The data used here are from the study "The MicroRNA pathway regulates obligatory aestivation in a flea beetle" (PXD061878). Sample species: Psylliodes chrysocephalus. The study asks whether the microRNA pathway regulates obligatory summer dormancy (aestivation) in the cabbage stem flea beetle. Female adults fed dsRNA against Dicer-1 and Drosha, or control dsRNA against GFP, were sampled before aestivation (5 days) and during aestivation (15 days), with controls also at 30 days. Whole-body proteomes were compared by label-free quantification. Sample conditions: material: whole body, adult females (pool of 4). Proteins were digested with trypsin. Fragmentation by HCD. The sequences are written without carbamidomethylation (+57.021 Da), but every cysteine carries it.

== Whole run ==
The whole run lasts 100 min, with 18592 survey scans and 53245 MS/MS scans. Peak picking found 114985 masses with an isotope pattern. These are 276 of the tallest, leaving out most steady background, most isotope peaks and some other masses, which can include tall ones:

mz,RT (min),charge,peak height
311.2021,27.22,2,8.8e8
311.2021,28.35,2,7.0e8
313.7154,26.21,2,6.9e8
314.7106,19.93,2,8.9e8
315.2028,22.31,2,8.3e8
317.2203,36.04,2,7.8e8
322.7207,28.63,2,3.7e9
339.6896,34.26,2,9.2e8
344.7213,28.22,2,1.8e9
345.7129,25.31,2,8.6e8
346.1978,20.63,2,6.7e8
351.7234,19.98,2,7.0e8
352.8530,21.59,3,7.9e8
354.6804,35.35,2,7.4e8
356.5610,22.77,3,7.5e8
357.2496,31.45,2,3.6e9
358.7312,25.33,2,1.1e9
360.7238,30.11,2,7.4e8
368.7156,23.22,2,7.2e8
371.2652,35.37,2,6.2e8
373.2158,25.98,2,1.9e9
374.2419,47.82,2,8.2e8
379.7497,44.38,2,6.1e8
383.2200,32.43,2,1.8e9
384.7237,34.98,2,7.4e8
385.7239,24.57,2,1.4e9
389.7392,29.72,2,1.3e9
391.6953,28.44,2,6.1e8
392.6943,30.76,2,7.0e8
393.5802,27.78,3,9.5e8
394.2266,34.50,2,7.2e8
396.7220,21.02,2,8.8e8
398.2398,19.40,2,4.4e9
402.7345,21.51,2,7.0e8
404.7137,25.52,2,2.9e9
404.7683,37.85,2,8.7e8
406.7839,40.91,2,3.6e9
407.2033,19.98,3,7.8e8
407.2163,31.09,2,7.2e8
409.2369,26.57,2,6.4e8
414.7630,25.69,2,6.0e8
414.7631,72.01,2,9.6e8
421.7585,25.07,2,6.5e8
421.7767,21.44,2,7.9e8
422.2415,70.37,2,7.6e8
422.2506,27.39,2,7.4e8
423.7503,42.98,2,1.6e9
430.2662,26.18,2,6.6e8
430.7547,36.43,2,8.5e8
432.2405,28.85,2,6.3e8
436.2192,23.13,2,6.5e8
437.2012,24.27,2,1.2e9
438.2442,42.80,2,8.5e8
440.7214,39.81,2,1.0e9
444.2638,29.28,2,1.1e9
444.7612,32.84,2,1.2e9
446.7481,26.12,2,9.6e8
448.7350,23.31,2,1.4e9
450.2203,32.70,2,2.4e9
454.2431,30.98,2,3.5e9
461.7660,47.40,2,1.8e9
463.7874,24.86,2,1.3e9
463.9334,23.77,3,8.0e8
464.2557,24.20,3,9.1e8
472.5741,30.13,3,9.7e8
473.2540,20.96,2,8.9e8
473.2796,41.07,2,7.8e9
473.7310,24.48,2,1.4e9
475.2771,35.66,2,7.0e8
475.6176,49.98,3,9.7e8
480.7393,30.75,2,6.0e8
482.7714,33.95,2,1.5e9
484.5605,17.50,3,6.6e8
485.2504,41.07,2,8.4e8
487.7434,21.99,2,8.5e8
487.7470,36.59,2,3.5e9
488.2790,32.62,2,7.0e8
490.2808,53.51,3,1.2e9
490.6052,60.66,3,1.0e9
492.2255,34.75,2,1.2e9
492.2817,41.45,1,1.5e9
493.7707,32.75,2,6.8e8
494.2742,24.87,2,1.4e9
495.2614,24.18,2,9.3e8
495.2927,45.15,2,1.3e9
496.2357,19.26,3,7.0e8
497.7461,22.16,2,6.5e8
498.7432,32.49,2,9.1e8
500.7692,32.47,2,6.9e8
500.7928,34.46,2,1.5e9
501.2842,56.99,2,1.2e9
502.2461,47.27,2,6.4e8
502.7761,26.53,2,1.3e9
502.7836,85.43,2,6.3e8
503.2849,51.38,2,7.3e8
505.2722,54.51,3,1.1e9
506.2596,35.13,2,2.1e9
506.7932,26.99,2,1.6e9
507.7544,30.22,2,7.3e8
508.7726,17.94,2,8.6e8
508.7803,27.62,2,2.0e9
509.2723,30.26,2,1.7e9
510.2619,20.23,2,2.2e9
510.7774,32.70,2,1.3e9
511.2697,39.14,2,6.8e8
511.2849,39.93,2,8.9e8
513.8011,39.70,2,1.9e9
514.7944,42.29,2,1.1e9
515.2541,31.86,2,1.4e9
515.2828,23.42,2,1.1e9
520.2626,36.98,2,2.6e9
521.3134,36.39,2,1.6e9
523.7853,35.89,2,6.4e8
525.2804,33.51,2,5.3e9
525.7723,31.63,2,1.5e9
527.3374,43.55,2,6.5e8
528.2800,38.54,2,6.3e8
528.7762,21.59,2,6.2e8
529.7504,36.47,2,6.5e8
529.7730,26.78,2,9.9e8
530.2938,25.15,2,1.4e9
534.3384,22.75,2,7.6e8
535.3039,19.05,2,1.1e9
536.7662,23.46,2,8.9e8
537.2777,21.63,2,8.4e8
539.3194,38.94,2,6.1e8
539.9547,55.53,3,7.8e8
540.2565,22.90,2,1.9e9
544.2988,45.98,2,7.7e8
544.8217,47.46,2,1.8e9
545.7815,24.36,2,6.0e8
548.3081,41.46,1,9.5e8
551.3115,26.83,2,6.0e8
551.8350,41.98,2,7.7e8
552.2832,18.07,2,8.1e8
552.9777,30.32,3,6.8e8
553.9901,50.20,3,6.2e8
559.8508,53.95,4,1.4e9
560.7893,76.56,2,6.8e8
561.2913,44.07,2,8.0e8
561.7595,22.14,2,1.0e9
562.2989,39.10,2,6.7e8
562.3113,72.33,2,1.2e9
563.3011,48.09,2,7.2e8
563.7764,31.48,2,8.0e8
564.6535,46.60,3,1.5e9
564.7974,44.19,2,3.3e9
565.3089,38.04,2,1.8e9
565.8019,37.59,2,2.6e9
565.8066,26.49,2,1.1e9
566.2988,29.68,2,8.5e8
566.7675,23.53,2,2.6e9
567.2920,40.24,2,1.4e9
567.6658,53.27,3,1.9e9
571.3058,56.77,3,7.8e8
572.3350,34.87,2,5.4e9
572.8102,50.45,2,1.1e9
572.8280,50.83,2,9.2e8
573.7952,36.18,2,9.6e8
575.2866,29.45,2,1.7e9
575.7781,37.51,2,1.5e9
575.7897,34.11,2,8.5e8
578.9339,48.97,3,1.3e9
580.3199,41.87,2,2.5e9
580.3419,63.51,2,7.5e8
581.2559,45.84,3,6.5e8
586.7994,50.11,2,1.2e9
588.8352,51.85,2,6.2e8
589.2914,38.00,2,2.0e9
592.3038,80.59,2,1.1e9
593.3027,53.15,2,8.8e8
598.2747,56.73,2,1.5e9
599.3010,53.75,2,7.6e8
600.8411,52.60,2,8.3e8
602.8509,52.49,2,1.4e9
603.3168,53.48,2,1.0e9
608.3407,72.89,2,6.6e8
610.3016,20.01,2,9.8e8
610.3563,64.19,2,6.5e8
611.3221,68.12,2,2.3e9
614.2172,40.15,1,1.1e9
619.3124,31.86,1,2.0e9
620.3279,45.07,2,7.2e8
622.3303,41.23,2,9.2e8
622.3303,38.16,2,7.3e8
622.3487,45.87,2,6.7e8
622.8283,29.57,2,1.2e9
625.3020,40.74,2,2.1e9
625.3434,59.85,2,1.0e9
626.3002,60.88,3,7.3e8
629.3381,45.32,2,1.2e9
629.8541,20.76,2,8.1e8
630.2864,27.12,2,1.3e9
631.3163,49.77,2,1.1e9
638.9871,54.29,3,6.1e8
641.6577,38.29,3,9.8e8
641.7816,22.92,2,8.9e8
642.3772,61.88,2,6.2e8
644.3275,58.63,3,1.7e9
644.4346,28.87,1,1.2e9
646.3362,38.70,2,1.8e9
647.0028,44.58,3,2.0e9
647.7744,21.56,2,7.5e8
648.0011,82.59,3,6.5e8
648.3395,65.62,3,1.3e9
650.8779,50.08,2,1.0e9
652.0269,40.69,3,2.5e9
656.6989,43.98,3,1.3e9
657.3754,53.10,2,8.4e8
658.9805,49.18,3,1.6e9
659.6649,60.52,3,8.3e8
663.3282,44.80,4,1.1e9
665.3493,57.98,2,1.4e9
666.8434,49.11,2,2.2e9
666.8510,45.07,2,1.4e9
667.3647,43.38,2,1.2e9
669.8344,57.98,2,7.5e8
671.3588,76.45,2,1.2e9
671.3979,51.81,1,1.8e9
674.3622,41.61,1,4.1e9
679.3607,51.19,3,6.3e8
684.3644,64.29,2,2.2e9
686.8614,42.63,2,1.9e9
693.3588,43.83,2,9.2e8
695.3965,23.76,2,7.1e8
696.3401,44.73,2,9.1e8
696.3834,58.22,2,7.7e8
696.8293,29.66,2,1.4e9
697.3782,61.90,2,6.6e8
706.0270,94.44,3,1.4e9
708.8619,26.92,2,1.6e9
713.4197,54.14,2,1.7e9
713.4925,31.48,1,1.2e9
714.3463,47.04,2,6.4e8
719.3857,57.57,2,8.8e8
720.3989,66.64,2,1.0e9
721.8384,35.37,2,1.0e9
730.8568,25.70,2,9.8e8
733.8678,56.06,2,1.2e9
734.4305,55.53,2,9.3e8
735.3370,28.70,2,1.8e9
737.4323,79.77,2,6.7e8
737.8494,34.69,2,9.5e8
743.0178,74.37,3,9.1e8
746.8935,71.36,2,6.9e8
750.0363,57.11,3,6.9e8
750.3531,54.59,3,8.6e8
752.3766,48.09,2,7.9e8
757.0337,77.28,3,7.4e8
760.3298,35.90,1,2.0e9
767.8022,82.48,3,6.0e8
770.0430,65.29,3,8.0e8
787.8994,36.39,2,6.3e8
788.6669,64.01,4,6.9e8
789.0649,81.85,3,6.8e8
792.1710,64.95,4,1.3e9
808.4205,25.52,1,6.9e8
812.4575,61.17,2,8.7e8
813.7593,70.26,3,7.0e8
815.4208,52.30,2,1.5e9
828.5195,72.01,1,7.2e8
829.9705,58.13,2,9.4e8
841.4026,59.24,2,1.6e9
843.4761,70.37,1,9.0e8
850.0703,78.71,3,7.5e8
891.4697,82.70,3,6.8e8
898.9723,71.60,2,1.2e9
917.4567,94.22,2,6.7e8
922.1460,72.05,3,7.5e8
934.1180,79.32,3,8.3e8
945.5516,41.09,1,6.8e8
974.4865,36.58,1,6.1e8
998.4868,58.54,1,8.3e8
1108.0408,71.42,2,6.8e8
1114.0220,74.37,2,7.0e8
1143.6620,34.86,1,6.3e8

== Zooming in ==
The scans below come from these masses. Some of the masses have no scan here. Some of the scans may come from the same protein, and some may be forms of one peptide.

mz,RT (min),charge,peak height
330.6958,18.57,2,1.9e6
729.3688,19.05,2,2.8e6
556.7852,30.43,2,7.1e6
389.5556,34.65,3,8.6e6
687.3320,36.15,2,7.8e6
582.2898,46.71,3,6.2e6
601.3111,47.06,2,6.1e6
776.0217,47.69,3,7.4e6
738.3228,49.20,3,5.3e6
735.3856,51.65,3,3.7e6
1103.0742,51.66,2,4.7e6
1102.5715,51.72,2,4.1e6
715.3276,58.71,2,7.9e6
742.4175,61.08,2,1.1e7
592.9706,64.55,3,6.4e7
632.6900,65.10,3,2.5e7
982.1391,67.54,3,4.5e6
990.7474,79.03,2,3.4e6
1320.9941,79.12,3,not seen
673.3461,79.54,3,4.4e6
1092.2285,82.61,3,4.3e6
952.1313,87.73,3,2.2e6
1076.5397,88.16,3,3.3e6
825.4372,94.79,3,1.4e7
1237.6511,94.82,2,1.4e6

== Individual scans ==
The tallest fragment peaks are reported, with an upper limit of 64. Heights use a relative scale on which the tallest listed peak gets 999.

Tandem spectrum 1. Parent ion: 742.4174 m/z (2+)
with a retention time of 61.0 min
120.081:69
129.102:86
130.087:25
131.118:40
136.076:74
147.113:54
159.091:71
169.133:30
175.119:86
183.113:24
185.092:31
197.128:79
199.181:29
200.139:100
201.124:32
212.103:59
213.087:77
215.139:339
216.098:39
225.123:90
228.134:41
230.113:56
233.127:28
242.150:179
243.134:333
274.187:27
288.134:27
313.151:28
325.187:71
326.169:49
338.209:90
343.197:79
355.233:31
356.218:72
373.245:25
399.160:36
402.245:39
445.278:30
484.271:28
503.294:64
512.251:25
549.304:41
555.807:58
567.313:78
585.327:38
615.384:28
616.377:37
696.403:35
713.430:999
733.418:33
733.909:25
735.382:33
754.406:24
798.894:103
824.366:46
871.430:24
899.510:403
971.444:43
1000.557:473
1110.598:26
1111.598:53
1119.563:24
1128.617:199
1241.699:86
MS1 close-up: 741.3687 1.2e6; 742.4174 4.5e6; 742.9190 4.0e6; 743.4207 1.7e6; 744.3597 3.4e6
Best hit: EILQTWPLTQVR
P(correct): 99%
Not ruled out: none found
Interpreted peaks:
159.09	W immonium
175.12	y1
200.14	internal QV-CO
212.10	internal QT-H2O
215.14	a2
225.12	b2-H2O
228.13	internal QV
230.11	internal QT
242.15	internal LQ
243.13	b2
274.19	y2
288.13	internal TW
325.19	internal LQT-H2O
338.21	b3-H2O
343.20	internal LQT
355.23	internal ILQ
356.22	b3
402.25	y3
484.27	b4
503.29	y4
555.81	y9-H2O^2
567.31	b5-H2O
585.33	b5
616.38	y5
696.40	y6-NH3
713.43	y6
733.42	p-H2O^2
733.91	p-NH3^2
899.51	y7
1000.56	y8
1110.60	y9-H2O
1111.60	y9-NH3
1128.62	y9
1241.70	y10

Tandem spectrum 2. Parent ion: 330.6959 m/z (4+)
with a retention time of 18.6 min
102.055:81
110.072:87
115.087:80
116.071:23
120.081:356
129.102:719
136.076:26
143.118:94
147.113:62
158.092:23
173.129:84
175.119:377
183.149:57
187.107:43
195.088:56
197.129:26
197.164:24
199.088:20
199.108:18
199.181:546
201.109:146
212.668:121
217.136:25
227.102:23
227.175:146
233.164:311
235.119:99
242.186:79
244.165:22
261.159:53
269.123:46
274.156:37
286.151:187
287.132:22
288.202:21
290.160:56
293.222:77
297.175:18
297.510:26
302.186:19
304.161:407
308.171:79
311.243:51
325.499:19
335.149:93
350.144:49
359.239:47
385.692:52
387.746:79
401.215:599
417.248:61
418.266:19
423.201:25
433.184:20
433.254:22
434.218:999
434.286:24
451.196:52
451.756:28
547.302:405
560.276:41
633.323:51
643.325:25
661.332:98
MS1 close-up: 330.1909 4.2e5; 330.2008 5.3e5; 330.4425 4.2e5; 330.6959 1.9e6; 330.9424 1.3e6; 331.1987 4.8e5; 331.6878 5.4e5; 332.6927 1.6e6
Best hit: LKPLPHDTLER with an M+1 precursor
P(correct): 90%
Not ruled out: none found
Interpreted peaks:
102.06	E immonium
110.07	H immonium
158.09	y1-NH3
175.12	y1
242.19	b2
286.15	y2-H2O
287.13	y2-NH3
304.16	y2
311.24	a3
350.14	internal PHD
385.69	y6^2
417.25	y3
434.22	y7^2
451.20	internal PHDT
451.76	b8^2
633.32	y5
661.33	internal PLPHDT

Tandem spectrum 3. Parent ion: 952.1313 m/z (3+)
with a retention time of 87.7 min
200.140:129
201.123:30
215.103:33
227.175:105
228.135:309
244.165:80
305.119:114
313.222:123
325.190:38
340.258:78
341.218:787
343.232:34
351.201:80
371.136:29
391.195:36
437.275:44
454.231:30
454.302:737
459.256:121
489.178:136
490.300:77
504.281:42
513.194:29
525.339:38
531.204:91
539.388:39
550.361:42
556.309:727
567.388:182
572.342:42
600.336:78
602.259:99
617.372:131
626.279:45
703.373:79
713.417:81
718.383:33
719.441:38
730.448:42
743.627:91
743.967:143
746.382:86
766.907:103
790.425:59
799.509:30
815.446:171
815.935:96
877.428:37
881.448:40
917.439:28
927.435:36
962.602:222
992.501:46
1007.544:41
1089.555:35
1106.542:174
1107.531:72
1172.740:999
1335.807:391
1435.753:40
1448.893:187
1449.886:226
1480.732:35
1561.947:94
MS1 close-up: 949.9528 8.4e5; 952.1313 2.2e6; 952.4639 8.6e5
Best hit: DVDNSITSIIEWSSSINTTSFPPTNK with an M+1 precursor
P(correct): 90%
Not ruled out: none found
Interpreted peaks:
215.10	b2
459.26	y4
513.19	b5-H2O
531.20	b5
556.31	y5
626.28	b6-H2O
703.37	y6
790.43	y7
927.44	b9-H2O
992.50	y9
1106.54	y10
1480.73	y14

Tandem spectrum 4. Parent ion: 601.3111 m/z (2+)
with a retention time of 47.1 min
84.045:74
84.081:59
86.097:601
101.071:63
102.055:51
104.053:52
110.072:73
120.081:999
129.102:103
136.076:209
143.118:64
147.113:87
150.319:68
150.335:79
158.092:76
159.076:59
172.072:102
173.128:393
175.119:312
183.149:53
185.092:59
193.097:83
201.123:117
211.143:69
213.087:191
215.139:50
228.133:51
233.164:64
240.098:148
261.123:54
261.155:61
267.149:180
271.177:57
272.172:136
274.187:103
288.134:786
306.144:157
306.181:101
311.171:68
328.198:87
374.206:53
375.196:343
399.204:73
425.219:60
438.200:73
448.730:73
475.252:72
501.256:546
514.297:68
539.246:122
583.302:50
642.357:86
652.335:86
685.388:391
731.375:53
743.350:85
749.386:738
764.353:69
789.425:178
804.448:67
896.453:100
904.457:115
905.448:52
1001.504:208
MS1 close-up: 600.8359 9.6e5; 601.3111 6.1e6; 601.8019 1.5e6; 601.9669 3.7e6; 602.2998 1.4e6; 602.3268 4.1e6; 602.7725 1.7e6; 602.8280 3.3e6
Best hit: SLPDFQELPR
P(correct): 90%
Not ruled out: none found
Interpreted peaks:
84.05	E-H2O immonium
86.10	L/I immonium
101.07	Q immonium
102.06	E immonium
120.08	F immonium
158.09	y1-NH3
173.13	a2
175.12	y1
201.12	b2
272.17	y2
501.26	y8^2
514.30	y4
642.36	y5
789.43	y6
904.46	y7
1001.50	y8

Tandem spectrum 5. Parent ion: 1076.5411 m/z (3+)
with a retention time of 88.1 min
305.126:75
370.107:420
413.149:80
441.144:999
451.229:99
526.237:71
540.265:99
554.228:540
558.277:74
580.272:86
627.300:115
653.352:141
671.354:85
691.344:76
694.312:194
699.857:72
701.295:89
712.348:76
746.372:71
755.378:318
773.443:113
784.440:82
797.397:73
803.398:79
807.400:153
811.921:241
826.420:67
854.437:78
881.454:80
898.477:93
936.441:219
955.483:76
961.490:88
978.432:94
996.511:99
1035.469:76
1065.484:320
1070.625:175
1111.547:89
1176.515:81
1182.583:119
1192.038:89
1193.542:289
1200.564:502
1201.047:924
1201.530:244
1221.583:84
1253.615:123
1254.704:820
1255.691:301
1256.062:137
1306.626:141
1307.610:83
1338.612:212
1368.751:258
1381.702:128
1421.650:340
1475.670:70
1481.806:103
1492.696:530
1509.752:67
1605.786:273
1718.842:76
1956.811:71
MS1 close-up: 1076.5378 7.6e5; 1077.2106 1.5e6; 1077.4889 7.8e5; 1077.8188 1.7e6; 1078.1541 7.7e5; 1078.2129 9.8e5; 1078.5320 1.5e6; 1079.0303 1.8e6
Best hit: AKPACQGLGIDAAQQLIADLQEELNEFER
P(correct): 99%
Not ruled out: none found
Interpreted peaks:
451.23	y3
580.27	y4
691.34	b14^2
694.31	y5
746.37	b15-H2O^2
755.38	b15^2
803.40	y13^2
807.40	y6
811.92	b16^2
826.42	b8
936.44	y7
961.49	b19^2
996.51	b10
1065.48	y8
1111.55	b11
1176.52	y9-NH3
1182.58	b12
1193.54	y9
1253.62	b13
1306.63	y10
1381.70	b14
1421.65	y11
1475.67	y12-NH3
1492.70	y12
1509.75	b15
1605.79	y13
1718.84	y14

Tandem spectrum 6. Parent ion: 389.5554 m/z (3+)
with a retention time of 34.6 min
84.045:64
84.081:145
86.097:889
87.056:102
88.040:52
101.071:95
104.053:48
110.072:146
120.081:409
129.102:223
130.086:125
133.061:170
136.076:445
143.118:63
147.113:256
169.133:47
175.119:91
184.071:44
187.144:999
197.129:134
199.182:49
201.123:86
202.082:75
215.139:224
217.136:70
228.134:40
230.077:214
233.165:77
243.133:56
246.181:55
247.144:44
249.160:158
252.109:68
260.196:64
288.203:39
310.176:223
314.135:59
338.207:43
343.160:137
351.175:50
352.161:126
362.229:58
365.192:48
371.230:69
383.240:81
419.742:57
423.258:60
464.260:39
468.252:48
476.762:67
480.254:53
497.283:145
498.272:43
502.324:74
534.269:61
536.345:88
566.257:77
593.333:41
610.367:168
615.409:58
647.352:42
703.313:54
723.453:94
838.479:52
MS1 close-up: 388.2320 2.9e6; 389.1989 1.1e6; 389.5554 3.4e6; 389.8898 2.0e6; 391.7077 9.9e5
Best hit: TLNDLLNHVK
P(correct): 99%
Not ruled out: none found
Interpreted peaks:
84.08	K-NH3 immonium
86.10	L/I immonium
87.06	N immonium
88.04	D immonium
110.07	H immonium
129.10	y1-H2O
130.09	y1-NH3
147.11	y1
187.14	a2
197.13	b2-H2O
202.08	internal ND-CO
215.14	b2
228.13	internal LN
230.08	internal ND
246.18	y2
252.11	internal NH
343.16	internal LND
351.18	internal NHV
362.23	y6^2
365.19	internal LNH
383.24	y3
419.74	y7^2
464.26	internal LNHV
468.25	y8-NH3^2
476.76	y8^2
480.25	y4-NH3
497.28	y4
610.37	y5
723.45	y6
838.48	y7

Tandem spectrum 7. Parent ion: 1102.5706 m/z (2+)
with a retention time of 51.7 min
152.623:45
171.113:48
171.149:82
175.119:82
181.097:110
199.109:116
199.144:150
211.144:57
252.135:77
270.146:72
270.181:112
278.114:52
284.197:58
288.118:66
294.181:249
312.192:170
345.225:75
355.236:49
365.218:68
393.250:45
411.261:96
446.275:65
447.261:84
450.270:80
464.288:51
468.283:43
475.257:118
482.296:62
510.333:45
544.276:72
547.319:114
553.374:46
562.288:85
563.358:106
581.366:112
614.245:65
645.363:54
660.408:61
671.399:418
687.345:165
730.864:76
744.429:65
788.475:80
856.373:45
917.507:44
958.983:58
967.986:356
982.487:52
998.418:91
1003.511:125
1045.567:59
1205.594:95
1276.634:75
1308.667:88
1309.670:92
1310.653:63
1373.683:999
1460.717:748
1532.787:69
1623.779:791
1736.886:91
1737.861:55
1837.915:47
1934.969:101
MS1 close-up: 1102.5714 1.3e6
Best hit: VVAPTIYSPACQEQLTTAVR
P(correct): 99%
Not ruled out: none found
Interpreted peaks:
171.11	internal VA
171.15	a2
175.12	y1
181.10	internal PT-H2O
199.11	internal PT
199.14	b2
252.14	internal APT-H2O
270.15	internal APT
270.18	b3
294.18	internal PTI-H2O
312.19	internal PTI
345.23	y3
446.28	y4
450.27	b5-H2O
468.28	b5
475.26	internal PTIY
547.32	y5
553.37	a6
562.29	internal PTIYS
563.36	b6-H2O
581.37	b6
660.41	y6
687.35	y12^2
730.86	y13^2
744.43	b7
917.51	y8
958.98	y17-H2O^2
967.99	y17^2
1003.51	y18^2
1045.57	y9
1205.59	y10
1276.63	y11
1373.68	y12
1460.72	y13
1623.78	y14
1837.92	y16
1934.97	y17

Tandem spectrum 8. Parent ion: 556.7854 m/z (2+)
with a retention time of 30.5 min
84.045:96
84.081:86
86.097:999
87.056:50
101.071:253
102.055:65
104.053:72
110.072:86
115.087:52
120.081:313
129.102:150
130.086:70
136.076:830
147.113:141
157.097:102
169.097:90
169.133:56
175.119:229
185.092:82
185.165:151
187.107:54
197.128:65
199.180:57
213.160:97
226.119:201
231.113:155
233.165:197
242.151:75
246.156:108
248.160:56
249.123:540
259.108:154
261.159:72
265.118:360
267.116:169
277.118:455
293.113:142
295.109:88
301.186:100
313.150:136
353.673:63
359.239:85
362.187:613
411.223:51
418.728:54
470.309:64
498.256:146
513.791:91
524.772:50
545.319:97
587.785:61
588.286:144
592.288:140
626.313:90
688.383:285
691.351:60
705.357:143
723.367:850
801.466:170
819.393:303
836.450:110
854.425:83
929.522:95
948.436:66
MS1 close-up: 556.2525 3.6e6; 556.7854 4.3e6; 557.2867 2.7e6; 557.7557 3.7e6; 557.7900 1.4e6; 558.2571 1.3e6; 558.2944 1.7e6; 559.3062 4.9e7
Best hit: EFLPQSYTK
P(correct): 99%
Not ruled out: none found
Interpreted peaks:
84.05	E-H2O immonium
84.08	K-NH3 immonium
86.10	L/I immonium
101.07	Q immonium
102.06	a1
120.08	F immonium
129.10	y1-H2O
130.09	y1-NH3
136.08	Y immonium
147.11	y1
226.12	internal PQ
233.17	internal FL-CO
248.16	y2
249.12	a2
259.11	b2-H2O
261.16	internal FL
265.12	internal YT
277.12	b2
313.15	internal PQS
353.67	y6-NH3^2
362.19	y6^2
411.22	y3
418.73	y7^2
498.26	y4
626.31	y5
705.36	y6-H2O
723.37	y6
836.45	y7

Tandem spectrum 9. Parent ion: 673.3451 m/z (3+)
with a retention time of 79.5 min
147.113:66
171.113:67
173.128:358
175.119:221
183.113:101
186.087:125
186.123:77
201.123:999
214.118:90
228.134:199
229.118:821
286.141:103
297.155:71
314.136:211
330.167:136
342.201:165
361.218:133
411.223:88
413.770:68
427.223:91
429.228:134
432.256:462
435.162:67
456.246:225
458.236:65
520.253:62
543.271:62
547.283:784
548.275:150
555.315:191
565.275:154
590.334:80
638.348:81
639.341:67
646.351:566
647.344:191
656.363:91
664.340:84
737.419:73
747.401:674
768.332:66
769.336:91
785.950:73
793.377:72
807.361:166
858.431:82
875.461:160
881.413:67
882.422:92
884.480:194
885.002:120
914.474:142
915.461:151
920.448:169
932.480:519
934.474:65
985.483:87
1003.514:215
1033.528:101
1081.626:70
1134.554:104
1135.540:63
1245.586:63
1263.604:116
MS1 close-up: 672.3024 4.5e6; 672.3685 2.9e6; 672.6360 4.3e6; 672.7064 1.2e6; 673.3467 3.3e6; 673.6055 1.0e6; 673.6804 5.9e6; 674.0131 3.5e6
Best hit: DLLNVTVEMAGQTVDASVR
P(correct): 99%
Not ruled out: none found
Interpreted peaks:
175.12	y1
186.09	internal GQ
186.12	internal NV-CO
201.12	a2
214.12	internal NV
228.13	internal LN
229.12	b2
286.14	internal VDA
330.17	internal TVE
342.20	b3
361.22	y3
429.23	y8-H2O^2
432.26	y4
456.25	b4
458.24	y9-NH3^2
547.28	y5
555.32	b5
638.35	b6-H2O
639.34	b6-NH3
646.35	y6
656.36	b6
737.42	b7-H2O
747.40	y7
858.43	y8-NH3
875.46	y8
884.48	b8
914.47	y9-H2O
915.46	y9-NH3
932.48	y9
1003.51	y10
1134.55	y11
1245.59	y12-H2O
1263.60	y12

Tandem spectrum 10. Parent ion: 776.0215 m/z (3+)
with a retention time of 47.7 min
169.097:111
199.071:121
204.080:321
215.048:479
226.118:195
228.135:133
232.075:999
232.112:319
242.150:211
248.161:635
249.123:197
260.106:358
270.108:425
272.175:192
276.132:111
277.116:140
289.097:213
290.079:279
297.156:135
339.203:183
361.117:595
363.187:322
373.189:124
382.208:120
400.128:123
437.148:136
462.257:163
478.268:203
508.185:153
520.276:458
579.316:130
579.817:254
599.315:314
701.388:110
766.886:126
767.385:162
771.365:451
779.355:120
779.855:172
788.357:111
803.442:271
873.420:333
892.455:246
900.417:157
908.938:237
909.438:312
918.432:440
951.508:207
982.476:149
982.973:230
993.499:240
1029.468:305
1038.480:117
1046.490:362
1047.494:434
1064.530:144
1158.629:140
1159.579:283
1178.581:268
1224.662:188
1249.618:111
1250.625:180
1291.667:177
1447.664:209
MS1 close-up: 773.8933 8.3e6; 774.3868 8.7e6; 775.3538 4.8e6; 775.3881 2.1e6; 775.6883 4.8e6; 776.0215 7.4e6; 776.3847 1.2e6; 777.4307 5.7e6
Best hit: ACEFAGLQCQIQFGDHVDTK with an M+2 precursor
P(correct): 99%
Not ruled out: none found
Interpreted peaks:
204.08	a2
232.08	b2
242.15	internal LQ
248.16	y2
249.12	internal EF-CO
276.13	internal QF
277.12	internal EF
289.10	internal QC
290.08	internal CE
361.12	b3
363.19	y3
437.15	internal CEF
462.26	y4
508.19	b4
599.32	y5
771.37	y7
779.36	y13-H2O^2
779.86	y13-NH3^2
873.42	y15^2
900.42	y8-H2O
908.94	y16^2
909.44	y16^2 M+1
918.43	y8
982.48	y17^2
982.97	y17^2 M+1
1029.47	y9-NH3
1038.48	y18-NH3^2
1046.49	y9
1047.49	y9 M+1
1159.58	y10
1447.66	y12

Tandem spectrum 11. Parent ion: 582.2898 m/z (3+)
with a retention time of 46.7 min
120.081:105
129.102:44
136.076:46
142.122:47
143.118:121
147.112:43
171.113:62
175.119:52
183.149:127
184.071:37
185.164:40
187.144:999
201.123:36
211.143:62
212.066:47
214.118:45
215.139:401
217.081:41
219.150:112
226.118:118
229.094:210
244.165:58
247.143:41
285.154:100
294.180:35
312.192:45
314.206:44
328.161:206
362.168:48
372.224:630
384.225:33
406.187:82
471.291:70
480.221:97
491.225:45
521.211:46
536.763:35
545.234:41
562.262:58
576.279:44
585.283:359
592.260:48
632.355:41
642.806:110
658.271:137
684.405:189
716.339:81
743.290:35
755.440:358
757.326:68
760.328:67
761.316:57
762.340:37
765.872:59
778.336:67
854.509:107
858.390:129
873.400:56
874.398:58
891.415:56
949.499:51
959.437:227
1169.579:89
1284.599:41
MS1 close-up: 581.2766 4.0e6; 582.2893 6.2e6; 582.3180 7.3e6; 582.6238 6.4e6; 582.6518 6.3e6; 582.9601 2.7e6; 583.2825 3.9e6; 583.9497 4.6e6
Best hit: TIVFDPITTVHDACR
P(correct): 90%
Not ruled out: none found
Interpreted peaks:
120.08	F immonium
175.12	y1
183.15	internal PI-CO
187.14	a2
201.12	internal TV
211.14	internal PI
215.14	b2
219.15	internal VF-CO
247.14	internal VF
294.18	internal PIT-H2O
312.19	internal PIT
314.21	b3
362.17	internal VFD
406.19	y3
480.22	y8^2
521.21	y4
536.76	y9^2
576.28	y10-H2O^2
642.81	y11^2
658.27	y5
716.34	y12^2
765.87	y13^2
858.39	y7
959.44	y8
1169.58	y10
1284.60	y11

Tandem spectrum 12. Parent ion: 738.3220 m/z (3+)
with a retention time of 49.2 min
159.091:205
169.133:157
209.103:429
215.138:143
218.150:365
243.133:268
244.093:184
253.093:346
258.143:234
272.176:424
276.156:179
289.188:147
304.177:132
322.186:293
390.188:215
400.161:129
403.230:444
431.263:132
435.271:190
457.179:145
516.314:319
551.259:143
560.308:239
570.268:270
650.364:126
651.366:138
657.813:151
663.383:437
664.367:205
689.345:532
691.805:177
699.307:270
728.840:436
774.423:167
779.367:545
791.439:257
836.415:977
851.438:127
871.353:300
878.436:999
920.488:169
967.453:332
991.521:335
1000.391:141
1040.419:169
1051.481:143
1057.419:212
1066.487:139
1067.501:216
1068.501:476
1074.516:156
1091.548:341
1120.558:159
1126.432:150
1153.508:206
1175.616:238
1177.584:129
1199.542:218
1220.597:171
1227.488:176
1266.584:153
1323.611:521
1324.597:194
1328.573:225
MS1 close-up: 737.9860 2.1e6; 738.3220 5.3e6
Best hit: DHFGIEGDEGSTMFEENVAK with an M+1 precursor
P(correct): 99%
Not ruled out: none found
Interpreted peaks:
218.15	y2
253.09	b2
400.16	b3
431.26	y4
457.18	b4
560.31	y5
570.27	b5
689.35	y6
699.31	b6
836.42	y7
871.35	b8
967.45	y8
1000.39	b9
1051.48	y9-NH3
1057.42	b10
1068.50	y9
1126.43	b11-H2O
1227.49	b12-H2O

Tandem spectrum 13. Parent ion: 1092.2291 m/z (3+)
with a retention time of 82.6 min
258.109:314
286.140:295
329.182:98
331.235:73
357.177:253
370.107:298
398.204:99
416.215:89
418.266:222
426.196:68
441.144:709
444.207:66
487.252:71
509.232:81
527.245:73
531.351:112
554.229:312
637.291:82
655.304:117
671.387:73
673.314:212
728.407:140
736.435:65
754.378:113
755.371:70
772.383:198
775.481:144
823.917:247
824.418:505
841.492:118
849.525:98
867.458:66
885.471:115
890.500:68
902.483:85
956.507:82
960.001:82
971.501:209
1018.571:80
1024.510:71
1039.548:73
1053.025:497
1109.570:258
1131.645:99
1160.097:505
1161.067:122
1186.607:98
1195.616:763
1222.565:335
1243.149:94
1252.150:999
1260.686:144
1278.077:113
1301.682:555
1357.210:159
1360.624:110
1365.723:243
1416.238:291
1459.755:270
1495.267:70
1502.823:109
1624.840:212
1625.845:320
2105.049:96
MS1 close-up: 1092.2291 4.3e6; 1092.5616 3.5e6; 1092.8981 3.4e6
Best hit: VGEASTQVLATIGEDTAENKELQDMLLSLAK
P(correct): 99%
Not ruled out: none found
Interpreted peaks:
258.11	internal GEA
286.14	b3
329.18	a4
331.24	y3
357.18	b4
416.22	a5
418.27	y4
426.20	b5-H2O
444.21	b5
527.25	b6-H2O
531.35	y5
655.30	b7-H2O
673.31	b7
754.38	b8-H2O
772.38	b8
775.48	y7
867.46	b9-H2O
885.47	b9
890.50	y8
902.48	y16^2
956.51	b10
960.00	y17^2
1018.57	y9
1024.51	y18^2
1039.55	b11-H2O
1053.03	y19^2
1109.57	y20^2
1131.65	y10
1160.10	y21^2
1186.61	y22-H2O^2
1195.62	y22^2
1243.15	y23-H2O^2
1252.15	y23^2
1260.69	y11
1301.68	y24^2
1357.21	y25-NH3^2
1365.72	y25^2
1416.24	y26^2
1459.76	y27^2
1495.27	y28^2
1502.82	y13
2105.05	y19

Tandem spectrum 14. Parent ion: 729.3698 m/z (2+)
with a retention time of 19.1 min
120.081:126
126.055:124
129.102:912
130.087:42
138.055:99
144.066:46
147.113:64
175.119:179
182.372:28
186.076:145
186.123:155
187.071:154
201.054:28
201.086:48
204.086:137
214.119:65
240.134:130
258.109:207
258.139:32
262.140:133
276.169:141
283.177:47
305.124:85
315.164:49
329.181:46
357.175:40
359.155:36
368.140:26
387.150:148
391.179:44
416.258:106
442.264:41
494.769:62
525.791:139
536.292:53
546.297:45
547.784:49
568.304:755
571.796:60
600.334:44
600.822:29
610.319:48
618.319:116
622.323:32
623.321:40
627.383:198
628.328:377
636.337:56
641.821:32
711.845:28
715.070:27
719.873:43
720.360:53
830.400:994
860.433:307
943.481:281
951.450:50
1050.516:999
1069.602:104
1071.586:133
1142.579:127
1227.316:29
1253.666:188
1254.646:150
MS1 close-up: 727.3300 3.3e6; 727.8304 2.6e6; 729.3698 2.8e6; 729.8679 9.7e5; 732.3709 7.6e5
Best hit: GEAEKLPDSDIQR
P(correct): 90%
Not ruled out: none found
Interpreted peaks:
175.12	y1
187.07	b2
258.11	b3
329.18	internal AEK
357.18	internal DIQ
359.16	a4
387.15	b4
416.26	y3
442.26	internal AEKL
536.29	y9^2
600.33	a6
600.82	y10^2
610.32	b6-H2O
618.32	y5
628.33	b6
636.34	y11^2
720.36	p-H2O^2
830.40	y7
943.48	y8
1071.59	y9
1254.65	y11-NH3

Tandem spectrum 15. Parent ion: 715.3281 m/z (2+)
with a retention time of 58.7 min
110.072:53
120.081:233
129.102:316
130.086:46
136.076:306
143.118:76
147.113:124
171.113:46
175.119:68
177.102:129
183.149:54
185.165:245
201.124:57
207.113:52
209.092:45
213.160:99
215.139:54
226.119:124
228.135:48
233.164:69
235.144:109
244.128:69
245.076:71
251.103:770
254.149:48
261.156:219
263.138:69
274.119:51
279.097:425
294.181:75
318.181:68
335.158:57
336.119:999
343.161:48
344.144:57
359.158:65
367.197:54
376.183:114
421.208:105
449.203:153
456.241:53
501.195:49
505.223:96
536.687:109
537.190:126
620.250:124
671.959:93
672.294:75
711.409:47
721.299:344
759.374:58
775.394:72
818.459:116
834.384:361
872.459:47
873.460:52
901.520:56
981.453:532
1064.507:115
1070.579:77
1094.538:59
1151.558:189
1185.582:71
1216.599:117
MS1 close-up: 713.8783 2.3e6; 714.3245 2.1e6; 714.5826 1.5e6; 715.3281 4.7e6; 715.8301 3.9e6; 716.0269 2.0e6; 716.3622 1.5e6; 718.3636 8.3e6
Best hit: DYGLFLTDEDNK
P(correct): 99%
Not ruled out: none found
Interpreted peaks:
120.08	F immonium
129.10	y1-H2O
130.09	y1-NH3
136.08	Y immonium
143.12	internal GL-CO
147.11	y1
171.11	internal GL
215.14	internal LT
244.13	y2-NH3
245.08	internal DE
251.10	a2
261.16	y2
279.10	b2
318.18	internal GLF
336.12	b3
359.16	y3-NH3
376.18	y3
421.21	a4
449.20	b4
505.22	y4
620.25	y5
721.30	y6
834.38	y7
981.45	y8
1094.54	y9
1151.56	y10

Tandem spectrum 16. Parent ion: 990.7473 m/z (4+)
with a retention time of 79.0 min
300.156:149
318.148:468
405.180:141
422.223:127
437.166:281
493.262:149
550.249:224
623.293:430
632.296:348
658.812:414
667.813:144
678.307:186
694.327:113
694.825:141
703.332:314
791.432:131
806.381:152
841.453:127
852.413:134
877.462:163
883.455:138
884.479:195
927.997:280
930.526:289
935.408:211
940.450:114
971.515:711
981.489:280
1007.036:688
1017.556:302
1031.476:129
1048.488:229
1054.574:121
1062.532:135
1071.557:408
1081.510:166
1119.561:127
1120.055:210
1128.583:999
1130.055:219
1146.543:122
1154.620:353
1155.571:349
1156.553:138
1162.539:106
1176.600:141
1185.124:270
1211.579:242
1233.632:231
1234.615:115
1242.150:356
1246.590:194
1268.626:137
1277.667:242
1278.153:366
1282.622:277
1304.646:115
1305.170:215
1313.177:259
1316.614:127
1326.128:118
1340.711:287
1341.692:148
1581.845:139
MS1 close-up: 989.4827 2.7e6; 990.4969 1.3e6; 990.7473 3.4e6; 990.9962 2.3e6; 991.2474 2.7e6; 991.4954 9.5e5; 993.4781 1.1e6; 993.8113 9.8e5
Best hit: SYGELQQELNTAAANLNEASSSVLQSVHSPVQLASTSK with an M+1 precursor
P(correct): 98%
Not ruled out: none found
Interpreted peaks:
300.16	internal GEL
422.22	y4
437.17	b4
493.26	y5
550.25	b5
678.31	b6
791.43	y15^2
806.38	b7
884.48	y17^2
928.00	y18^2
930.53	y9
935.41	b8
971.52	y19^2
1007.04	y20^2
1017.56	y10
1031.48	b9-NH3
1048.49	b9
1062.53	y21-H2O^2
1071.56	y21^2
1119.56	y22-H2O^2
1120.06	y22-NH3^2
1128.58	y22^2
1154.62	y11
1162.54	b10
1176.60	y23-NH3^2
1185.12	y23^2
1233.63	y24-NH3^2
1242.15	y24^2
1277.67	y25^2
1304.65	y26-NH3^2
1313.18	y26^2
1316.61	b12-H2O
1340.71	y13
1581.85	y15

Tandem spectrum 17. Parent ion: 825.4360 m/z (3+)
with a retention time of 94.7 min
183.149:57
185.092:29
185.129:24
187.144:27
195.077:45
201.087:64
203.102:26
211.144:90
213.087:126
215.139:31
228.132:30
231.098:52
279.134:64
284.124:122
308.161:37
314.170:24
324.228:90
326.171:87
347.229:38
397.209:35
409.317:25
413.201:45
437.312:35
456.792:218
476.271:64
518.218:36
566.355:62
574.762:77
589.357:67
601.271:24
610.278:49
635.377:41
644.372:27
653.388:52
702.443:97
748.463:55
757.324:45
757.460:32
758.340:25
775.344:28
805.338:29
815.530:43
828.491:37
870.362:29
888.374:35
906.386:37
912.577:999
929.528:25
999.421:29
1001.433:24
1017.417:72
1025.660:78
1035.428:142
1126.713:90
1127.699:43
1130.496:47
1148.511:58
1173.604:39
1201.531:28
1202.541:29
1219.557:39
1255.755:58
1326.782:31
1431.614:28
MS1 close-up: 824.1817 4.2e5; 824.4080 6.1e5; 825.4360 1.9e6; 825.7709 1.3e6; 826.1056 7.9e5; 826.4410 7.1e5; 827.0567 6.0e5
Best hit: ETLSQDTMELAETIPLLIESIK
P(correct): 99%
Not ruled out: none found
Interpreted peaks:
183.15	internal IP-CO
185.13	internal LA
187.14	internal TL-CO
201.09	internal AE
203.10	a2
211.14	internal IP
213.09	b2-H2O
215.14	internal TL
231.10	b2
314.17	internal ELA
324.23	internal IPL
326.17	b3-H2O
347.23	y3
413.20	b4-H2O
437.31	internal IPLL
456.79	y8^2
476.27	y4
566.36	internal PLLIE
589.36	y5
653.39	internal PLLIES
702.44	y6
757.32	b7-H2O
775.34	b7
815.53	y7
888.37	b8-H2O
906.39	b8
912.58	y8
1017.42	b9-H2O
1025.66	y9
1035.43	b9
1126.71	y10
1130.50	b10-H2O
1148.51	b10
1201.53	b11-H2O
1202.54	b11-NH3
1219.56	b11
1255.76	y11
1326.78	y12
1431.61	b13-H2O

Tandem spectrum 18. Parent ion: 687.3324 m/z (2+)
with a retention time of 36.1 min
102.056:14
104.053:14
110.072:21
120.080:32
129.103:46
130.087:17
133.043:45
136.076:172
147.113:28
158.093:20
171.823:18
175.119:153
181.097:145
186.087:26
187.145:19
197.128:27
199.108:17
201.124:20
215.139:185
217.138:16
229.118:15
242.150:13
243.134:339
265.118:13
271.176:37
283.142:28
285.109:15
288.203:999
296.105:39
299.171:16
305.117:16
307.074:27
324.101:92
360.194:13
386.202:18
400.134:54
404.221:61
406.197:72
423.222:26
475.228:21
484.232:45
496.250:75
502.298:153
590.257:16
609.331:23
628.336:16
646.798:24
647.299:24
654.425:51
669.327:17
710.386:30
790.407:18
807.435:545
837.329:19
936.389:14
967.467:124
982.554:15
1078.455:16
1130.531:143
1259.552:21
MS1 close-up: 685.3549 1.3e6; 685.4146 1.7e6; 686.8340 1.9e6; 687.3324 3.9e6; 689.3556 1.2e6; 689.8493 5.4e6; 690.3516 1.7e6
Best hit: IEYCPTISAYR with an M+1 precursor
P(correct): 99%
Not ruled out: none found
Interpreted peaks:
102.06	E immonium
133.04	C(cam) immonium
136.08	Y immonium
158.09	y1-NH3
175.12	y1
181.10	internal PT-H2O
199.11	internal PT
201.12	internal IS
215.14	a2
243.13	b2
296.11	internal YC-CO
324.10	internal YC
404.22	y7^2
406.20	b3
475.23	y8-H2O^2
484.23	y8^2
496.25	y4
609.33	y5
710.39	y6
790.41	y7-NH3
807.44	y7
967.47	y8
1130.53	y9

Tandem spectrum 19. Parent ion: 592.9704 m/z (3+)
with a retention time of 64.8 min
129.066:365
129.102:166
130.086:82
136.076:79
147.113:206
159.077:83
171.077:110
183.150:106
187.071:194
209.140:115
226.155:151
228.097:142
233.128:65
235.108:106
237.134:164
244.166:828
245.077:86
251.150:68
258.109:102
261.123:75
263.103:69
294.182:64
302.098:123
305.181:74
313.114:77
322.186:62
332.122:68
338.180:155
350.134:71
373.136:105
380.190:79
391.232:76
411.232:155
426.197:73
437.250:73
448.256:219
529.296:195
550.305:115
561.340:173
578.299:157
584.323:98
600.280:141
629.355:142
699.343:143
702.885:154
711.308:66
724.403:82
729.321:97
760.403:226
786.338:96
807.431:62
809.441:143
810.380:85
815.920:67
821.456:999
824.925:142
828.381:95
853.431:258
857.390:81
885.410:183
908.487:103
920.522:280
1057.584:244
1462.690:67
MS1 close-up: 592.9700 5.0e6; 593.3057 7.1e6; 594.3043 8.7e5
Best hit: none found

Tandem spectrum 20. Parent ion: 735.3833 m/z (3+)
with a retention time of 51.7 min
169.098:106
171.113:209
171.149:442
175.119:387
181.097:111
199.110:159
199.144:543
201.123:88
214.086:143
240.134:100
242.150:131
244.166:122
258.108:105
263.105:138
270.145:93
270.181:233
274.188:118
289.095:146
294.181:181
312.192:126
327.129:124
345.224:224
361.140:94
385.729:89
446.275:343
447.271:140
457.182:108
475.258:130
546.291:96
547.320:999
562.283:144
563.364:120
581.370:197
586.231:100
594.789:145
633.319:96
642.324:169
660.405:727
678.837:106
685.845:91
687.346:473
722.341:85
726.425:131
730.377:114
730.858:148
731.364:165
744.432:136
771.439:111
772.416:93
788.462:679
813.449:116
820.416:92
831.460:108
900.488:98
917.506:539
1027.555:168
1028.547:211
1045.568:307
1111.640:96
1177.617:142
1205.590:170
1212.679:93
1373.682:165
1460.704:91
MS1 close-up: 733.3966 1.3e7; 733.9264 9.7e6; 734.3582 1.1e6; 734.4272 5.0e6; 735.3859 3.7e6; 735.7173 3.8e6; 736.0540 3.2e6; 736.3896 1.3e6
The same neutral mass as scan 7, at another charge and at about the same time. The peaks in common include scan 7's y6, y8, y9, y10, y12, y12^2, y13 and y13^2.
Best hit: VVAPTIYSPACQEQLTTAVR
P(correct): 99%
Not ruled out: none found
Interpreted peaks:
169.10	internal AP
171.11	internal VA
171.15	a2
175.12	y1
181.10	internal PT-H2O
199.11	internal PT
199.14	b2
242.15	internal QL
258.11	internal QE
270.15	internal APT
270.18	b3
274.19	y2
289.10	internal CQ
294.18	internal PTI-H2O
312.19	internal PTI
345.22	y3
385.73	y7-H2O^2
446.28	y4
475.26	internal PTIY
547.32	y5
562.28	internal PTIYS
581.37	b6
586.23	internal PACQE
594.79	y10-NH3^2
660.41	y6
678.84	y12-NH3^2
687.35	y12^2
722.34	y13-NH3^2
726.43	b7-H2O
730.86	y13^2
731.36	y13^2 M+1
744.43	b7
771.44	y7-NH3
788.46	y7
813.45	b8-H2O
831.46	b8
917.51	y8
1027.56	y9-H2O
1045.57	y9
1205.59	y10
1373.68	y12
1460.70	y13

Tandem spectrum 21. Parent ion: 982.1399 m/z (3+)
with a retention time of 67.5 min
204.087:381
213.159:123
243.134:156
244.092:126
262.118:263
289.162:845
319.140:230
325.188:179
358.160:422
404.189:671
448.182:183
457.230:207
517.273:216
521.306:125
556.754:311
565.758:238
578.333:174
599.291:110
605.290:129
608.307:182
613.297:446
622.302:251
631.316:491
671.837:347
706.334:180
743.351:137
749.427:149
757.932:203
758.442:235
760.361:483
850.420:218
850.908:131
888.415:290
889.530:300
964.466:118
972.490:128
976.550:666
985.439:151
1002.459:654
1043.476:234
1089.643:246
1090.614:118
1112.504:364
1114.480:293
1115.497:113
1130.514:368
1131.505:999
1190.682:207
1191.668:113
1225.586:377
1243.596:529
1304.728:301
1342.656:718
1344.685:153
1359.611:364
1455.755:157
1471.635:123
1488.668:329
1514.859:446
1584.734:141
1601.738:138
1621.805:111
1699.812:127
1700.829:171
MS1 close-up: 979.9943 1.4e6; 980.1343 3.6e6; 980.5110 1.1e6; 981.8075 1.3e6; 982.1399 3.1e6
Best hit: LGITNHDEYSIVLEDIENQENIDNR with an M+1 precursor
P(correct): 99%
Not ruled out: none found
Interpreted peaks:
213.16	internal IV
243.13	internal LE
244.09	internal EN
289.16	y2
358.16	internal LED
404.19	y3
457.23	internal VLED
517.27	y4
556.75	b10-H2O^2
565.76	b10^2
613.30	y5-H2O
622.30	b11^2
631.32	y5
671.84	b12^2
760.36	y6
850.42	b15^2
850.91	y14^2
888.42	y7
985.44	y8-NH3
1002.46	y8
1043.48	b9
1112.50	b10-H2O
1114.48	y9-NH3
1130.51	b10
1131.51	y9
1225.59	b11-H2O
1243.60	b11
1342.66	b12
1359.61	y11
1455.76	b13
1471.64	y12-NH3
1488.67	y12
1584.73	y13-NH3
1601.74	y13
1699.81	b15
1700.83	y14

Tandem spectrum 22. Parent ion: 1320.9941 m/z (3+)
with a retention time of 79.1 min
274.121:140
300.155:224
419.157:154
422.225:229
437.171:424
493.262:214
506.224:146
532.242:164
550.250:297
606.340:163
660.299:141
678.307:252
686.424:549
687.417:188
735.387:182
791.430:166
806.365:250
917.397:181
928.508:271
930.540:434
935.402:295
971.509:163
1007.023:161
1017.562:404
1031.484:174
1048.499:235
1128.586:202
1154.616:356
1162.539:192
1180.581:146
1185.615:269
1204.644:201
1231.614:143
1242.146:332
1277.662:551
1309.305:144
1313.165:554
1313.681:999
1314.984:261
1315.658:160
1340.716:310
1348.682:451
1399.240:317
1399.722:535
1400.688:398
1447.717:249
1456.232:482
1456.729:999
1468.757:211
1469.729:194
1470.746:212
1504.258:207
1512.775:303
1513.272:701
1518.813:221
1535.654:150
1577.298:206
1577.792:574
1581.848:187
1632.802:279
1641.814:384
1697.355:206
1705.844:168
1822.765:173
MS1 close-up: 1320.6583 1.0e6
Best hit: SYGELQQELN(deam)TAAANLNEASSSVLQSVHSPVQLASTSK with an M+1 precursor
P(correct): 45%
Not ruled out: SYGELQQELNTAAANLNEASSSVLQSVHSPVQLASTSK with an M+2 precursor - 40%
The 1 Da shift has two readings: isotope or deamidation.
Interpreted peaks for the first candidate:
300.16	internal GEL
419.16	b4-H2O
422.23	y4
437.17	b4
493.26	y5
532.24	b5-H2O
550.25	b5
606.34	y6
660.30	b6-H2O
678.31	b6
791.43	y15^2
806.37	b7
917.40	b8-H2O
930.54	y9
935.40	b8
971.51	y19^2
1007.02	y20^2
1017.56	y10
1031.48	b9-NH3
1048.50	b9
1128.59	y22^2
1154.62	y11
1242.15	y24^2
1277.66	y25^2
1313.17	y26^2
1314.98	p-NH3^3
1340.72	y13
1348.68	y27^2
1399.24	y28^2
1447.72	y29-H2O^2
1456.73	y29^2
1468.76	y14
1504.26	y30-H2O^2
1513.27	y30^2
1577.79	y31^2
1581.85	y15
1632.80	y32-H2O^2
1641.81	y32^2
1697.36	y33-NH3^2
1705.84	y33^2

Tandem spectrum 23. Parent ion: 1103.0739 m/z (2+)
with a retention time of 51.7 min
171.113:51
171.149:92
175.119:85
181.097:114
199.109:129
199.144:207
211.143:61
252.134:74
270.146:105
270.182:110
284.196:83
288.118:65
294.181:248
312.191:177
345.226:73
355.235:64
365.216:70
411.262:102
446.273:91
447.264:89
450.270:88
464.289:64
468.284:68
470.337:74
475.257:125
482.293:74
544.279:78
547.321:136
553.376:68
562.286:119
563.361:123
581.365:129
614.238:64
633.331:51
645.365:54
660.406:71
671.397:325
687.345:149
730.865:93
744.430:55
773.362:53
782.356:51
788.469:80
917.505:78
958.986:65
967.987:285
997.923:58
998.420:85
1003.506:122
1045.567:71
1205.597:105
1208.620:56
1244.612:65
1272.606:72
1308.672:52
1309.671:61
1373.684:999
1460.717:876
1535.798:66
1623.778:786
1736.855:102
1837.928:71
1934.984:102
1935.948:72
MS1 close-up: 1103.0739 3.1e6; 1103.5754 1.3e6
Best hit: VVAPTIYSPACQEQLTTAVR with an M+1 precursor
P(correct): 99%
Not ruled out: none found
Interpreted peaks:
171.11	internal VA
171.15	a2
175.12	y1
181.10	internal PT-H2O
199.11	internal PT
199.14	b2
252.13	internal APT-H2O
270.15	internal APT
270.18	b3
294.18	internal PTI-H2O
312.19	internal PTI
345.23	y3
446.27	y4
450.27	b5-H2O
468.28	b5
475.26	internal PTIY
547.32	y5
562.29	internal PTIYS
563.36	b6-H2O
581.37	b6
660.41	y6
687.35	y12^2
730.87	y13^2
744.43	b7
788.47	y7
917.51	y8
958.99	y17-H2O^2
967.99	y17^2
1003.51	y18^2
1045.57	y9
1205.60	y10
1373.68	y12
1460.72	y13
1623.78	y14
1736.86	y15
1837.93	y16
1934.98	y17

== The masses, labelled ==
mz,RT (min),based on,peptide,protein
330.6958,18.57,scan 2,LKPLPHDTLER with an M+1 precursor,Talin-2 (A0A9P0D632)
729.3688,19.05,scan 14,GEAEKLPDSDIQR,Talin-2 (A0A9P0D632)
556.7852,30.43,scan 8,EFLPQSYTK,Talin-2 (A0A9P0D632)
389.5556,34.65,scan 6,TLNDLLNHVK,Talin-2 (A0A9P0D632)
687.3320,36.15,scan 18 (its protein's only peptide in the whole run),IEYCPTISAYR with an M+1 precursor,TEP1-F (A0A9P0GGF0) (rests on one peptide)
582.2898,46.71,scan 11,TIVFDPITTVHDACR,Talin-2 (A0A9P0D632)
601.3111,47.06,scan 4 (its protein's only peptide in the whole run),SLPDFQELPR,Junctophilin (A0A9P0G9J3) (rests on one peptide)
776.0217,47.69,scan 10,ACEFAGLQCQIQFGDHVDTK with an M+2 precursor,Talin-2 (A0A9P0D632)
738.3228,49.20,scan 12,DHFGIEGDEGSTMFEENVAK with an M+1 precursor,Talin-2 (A0A9P0D632)
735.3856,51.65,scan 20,VVAPTIYSPACQEQLTTAVR,Talin-2 (A0A9P0D632)
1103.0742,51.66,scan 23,VVAPTIYSPACQEQLTTAVR with an M+1 precursor,Talin-2 (A0A9P0D632)
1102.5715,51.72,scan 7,VVAPTIYSPACQEQLTTAVR,Talin-2 (A0A9P0D632)
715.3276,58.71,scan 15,DYGLFLTDEDNK,Talin-2 (A0A9P0D632)
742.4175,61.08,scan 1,EILQTWPLTQVR,Talin-2 (A0A9P0D632)
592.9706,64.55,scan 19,no label,-
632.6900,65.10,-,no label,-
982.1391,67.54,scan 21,LGITNHDEYSIVLEDIENQENIDNR with an M+1 precursor,Talin-2 (A0A9P0D632)
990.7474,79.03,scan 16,SYGELQQELNTAAANLNEASSSVLQSVHSPVQLASTSK with an M+1 precursor,Talin-2 (A0A9P0D632)
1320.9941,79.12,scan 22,SYGELQQELN(deam)TAAANLNEASSSVLQSVHSPVQLASTSK with an M+1 precursor (uncertain),Talin-2 (A0A9P0D632)
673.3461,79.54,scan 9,DLLNVTVEMAGQTVDASVR,Talin-2 (A0A9P0D632)
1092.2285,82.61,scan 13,VGEASTQVLATIGEDTAENKELQDMLLSLAK,Talin-2 (A0A9P0D632)
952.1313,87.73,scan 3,DVDNSITSIIEWSSSINTTSFPPTNK with an M+1 precursor,Talin-2 (A0A9P0D632)
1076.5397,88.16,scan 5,AKPACQGLGIDAAQQLIADLQEELNEFER,Talin-2 (A0A9P0D632)
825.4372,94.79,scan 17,ETLSQDTMELAETIPLLIESIK,Talin-2 (A0A9P0D632)
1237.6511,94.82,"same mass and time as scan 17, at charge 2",ETLSQDTMELAETIPLLIESIK,Talin-2 (A0A9P0D632)

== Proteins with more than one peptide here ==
- Scans 1, 2, 3, 5, 6, 7, 8, 9, 10, 11, 12, 13, 14, 15, 16, 17, 20, 21, 22 and 23: 17 peptides of Talin-2 (PSYICH_LOCUS14856, A0A9P0D632). These scans cover residues 17-31, 46-57, 119-143, 241-260, 270-278, 353-364, 414-433, 662-692, 741-760, 796-805, 861-873, 969-990, 1060-1088, 1095-1105, 1224-1287 and 1295-1313 of its 2836 residues.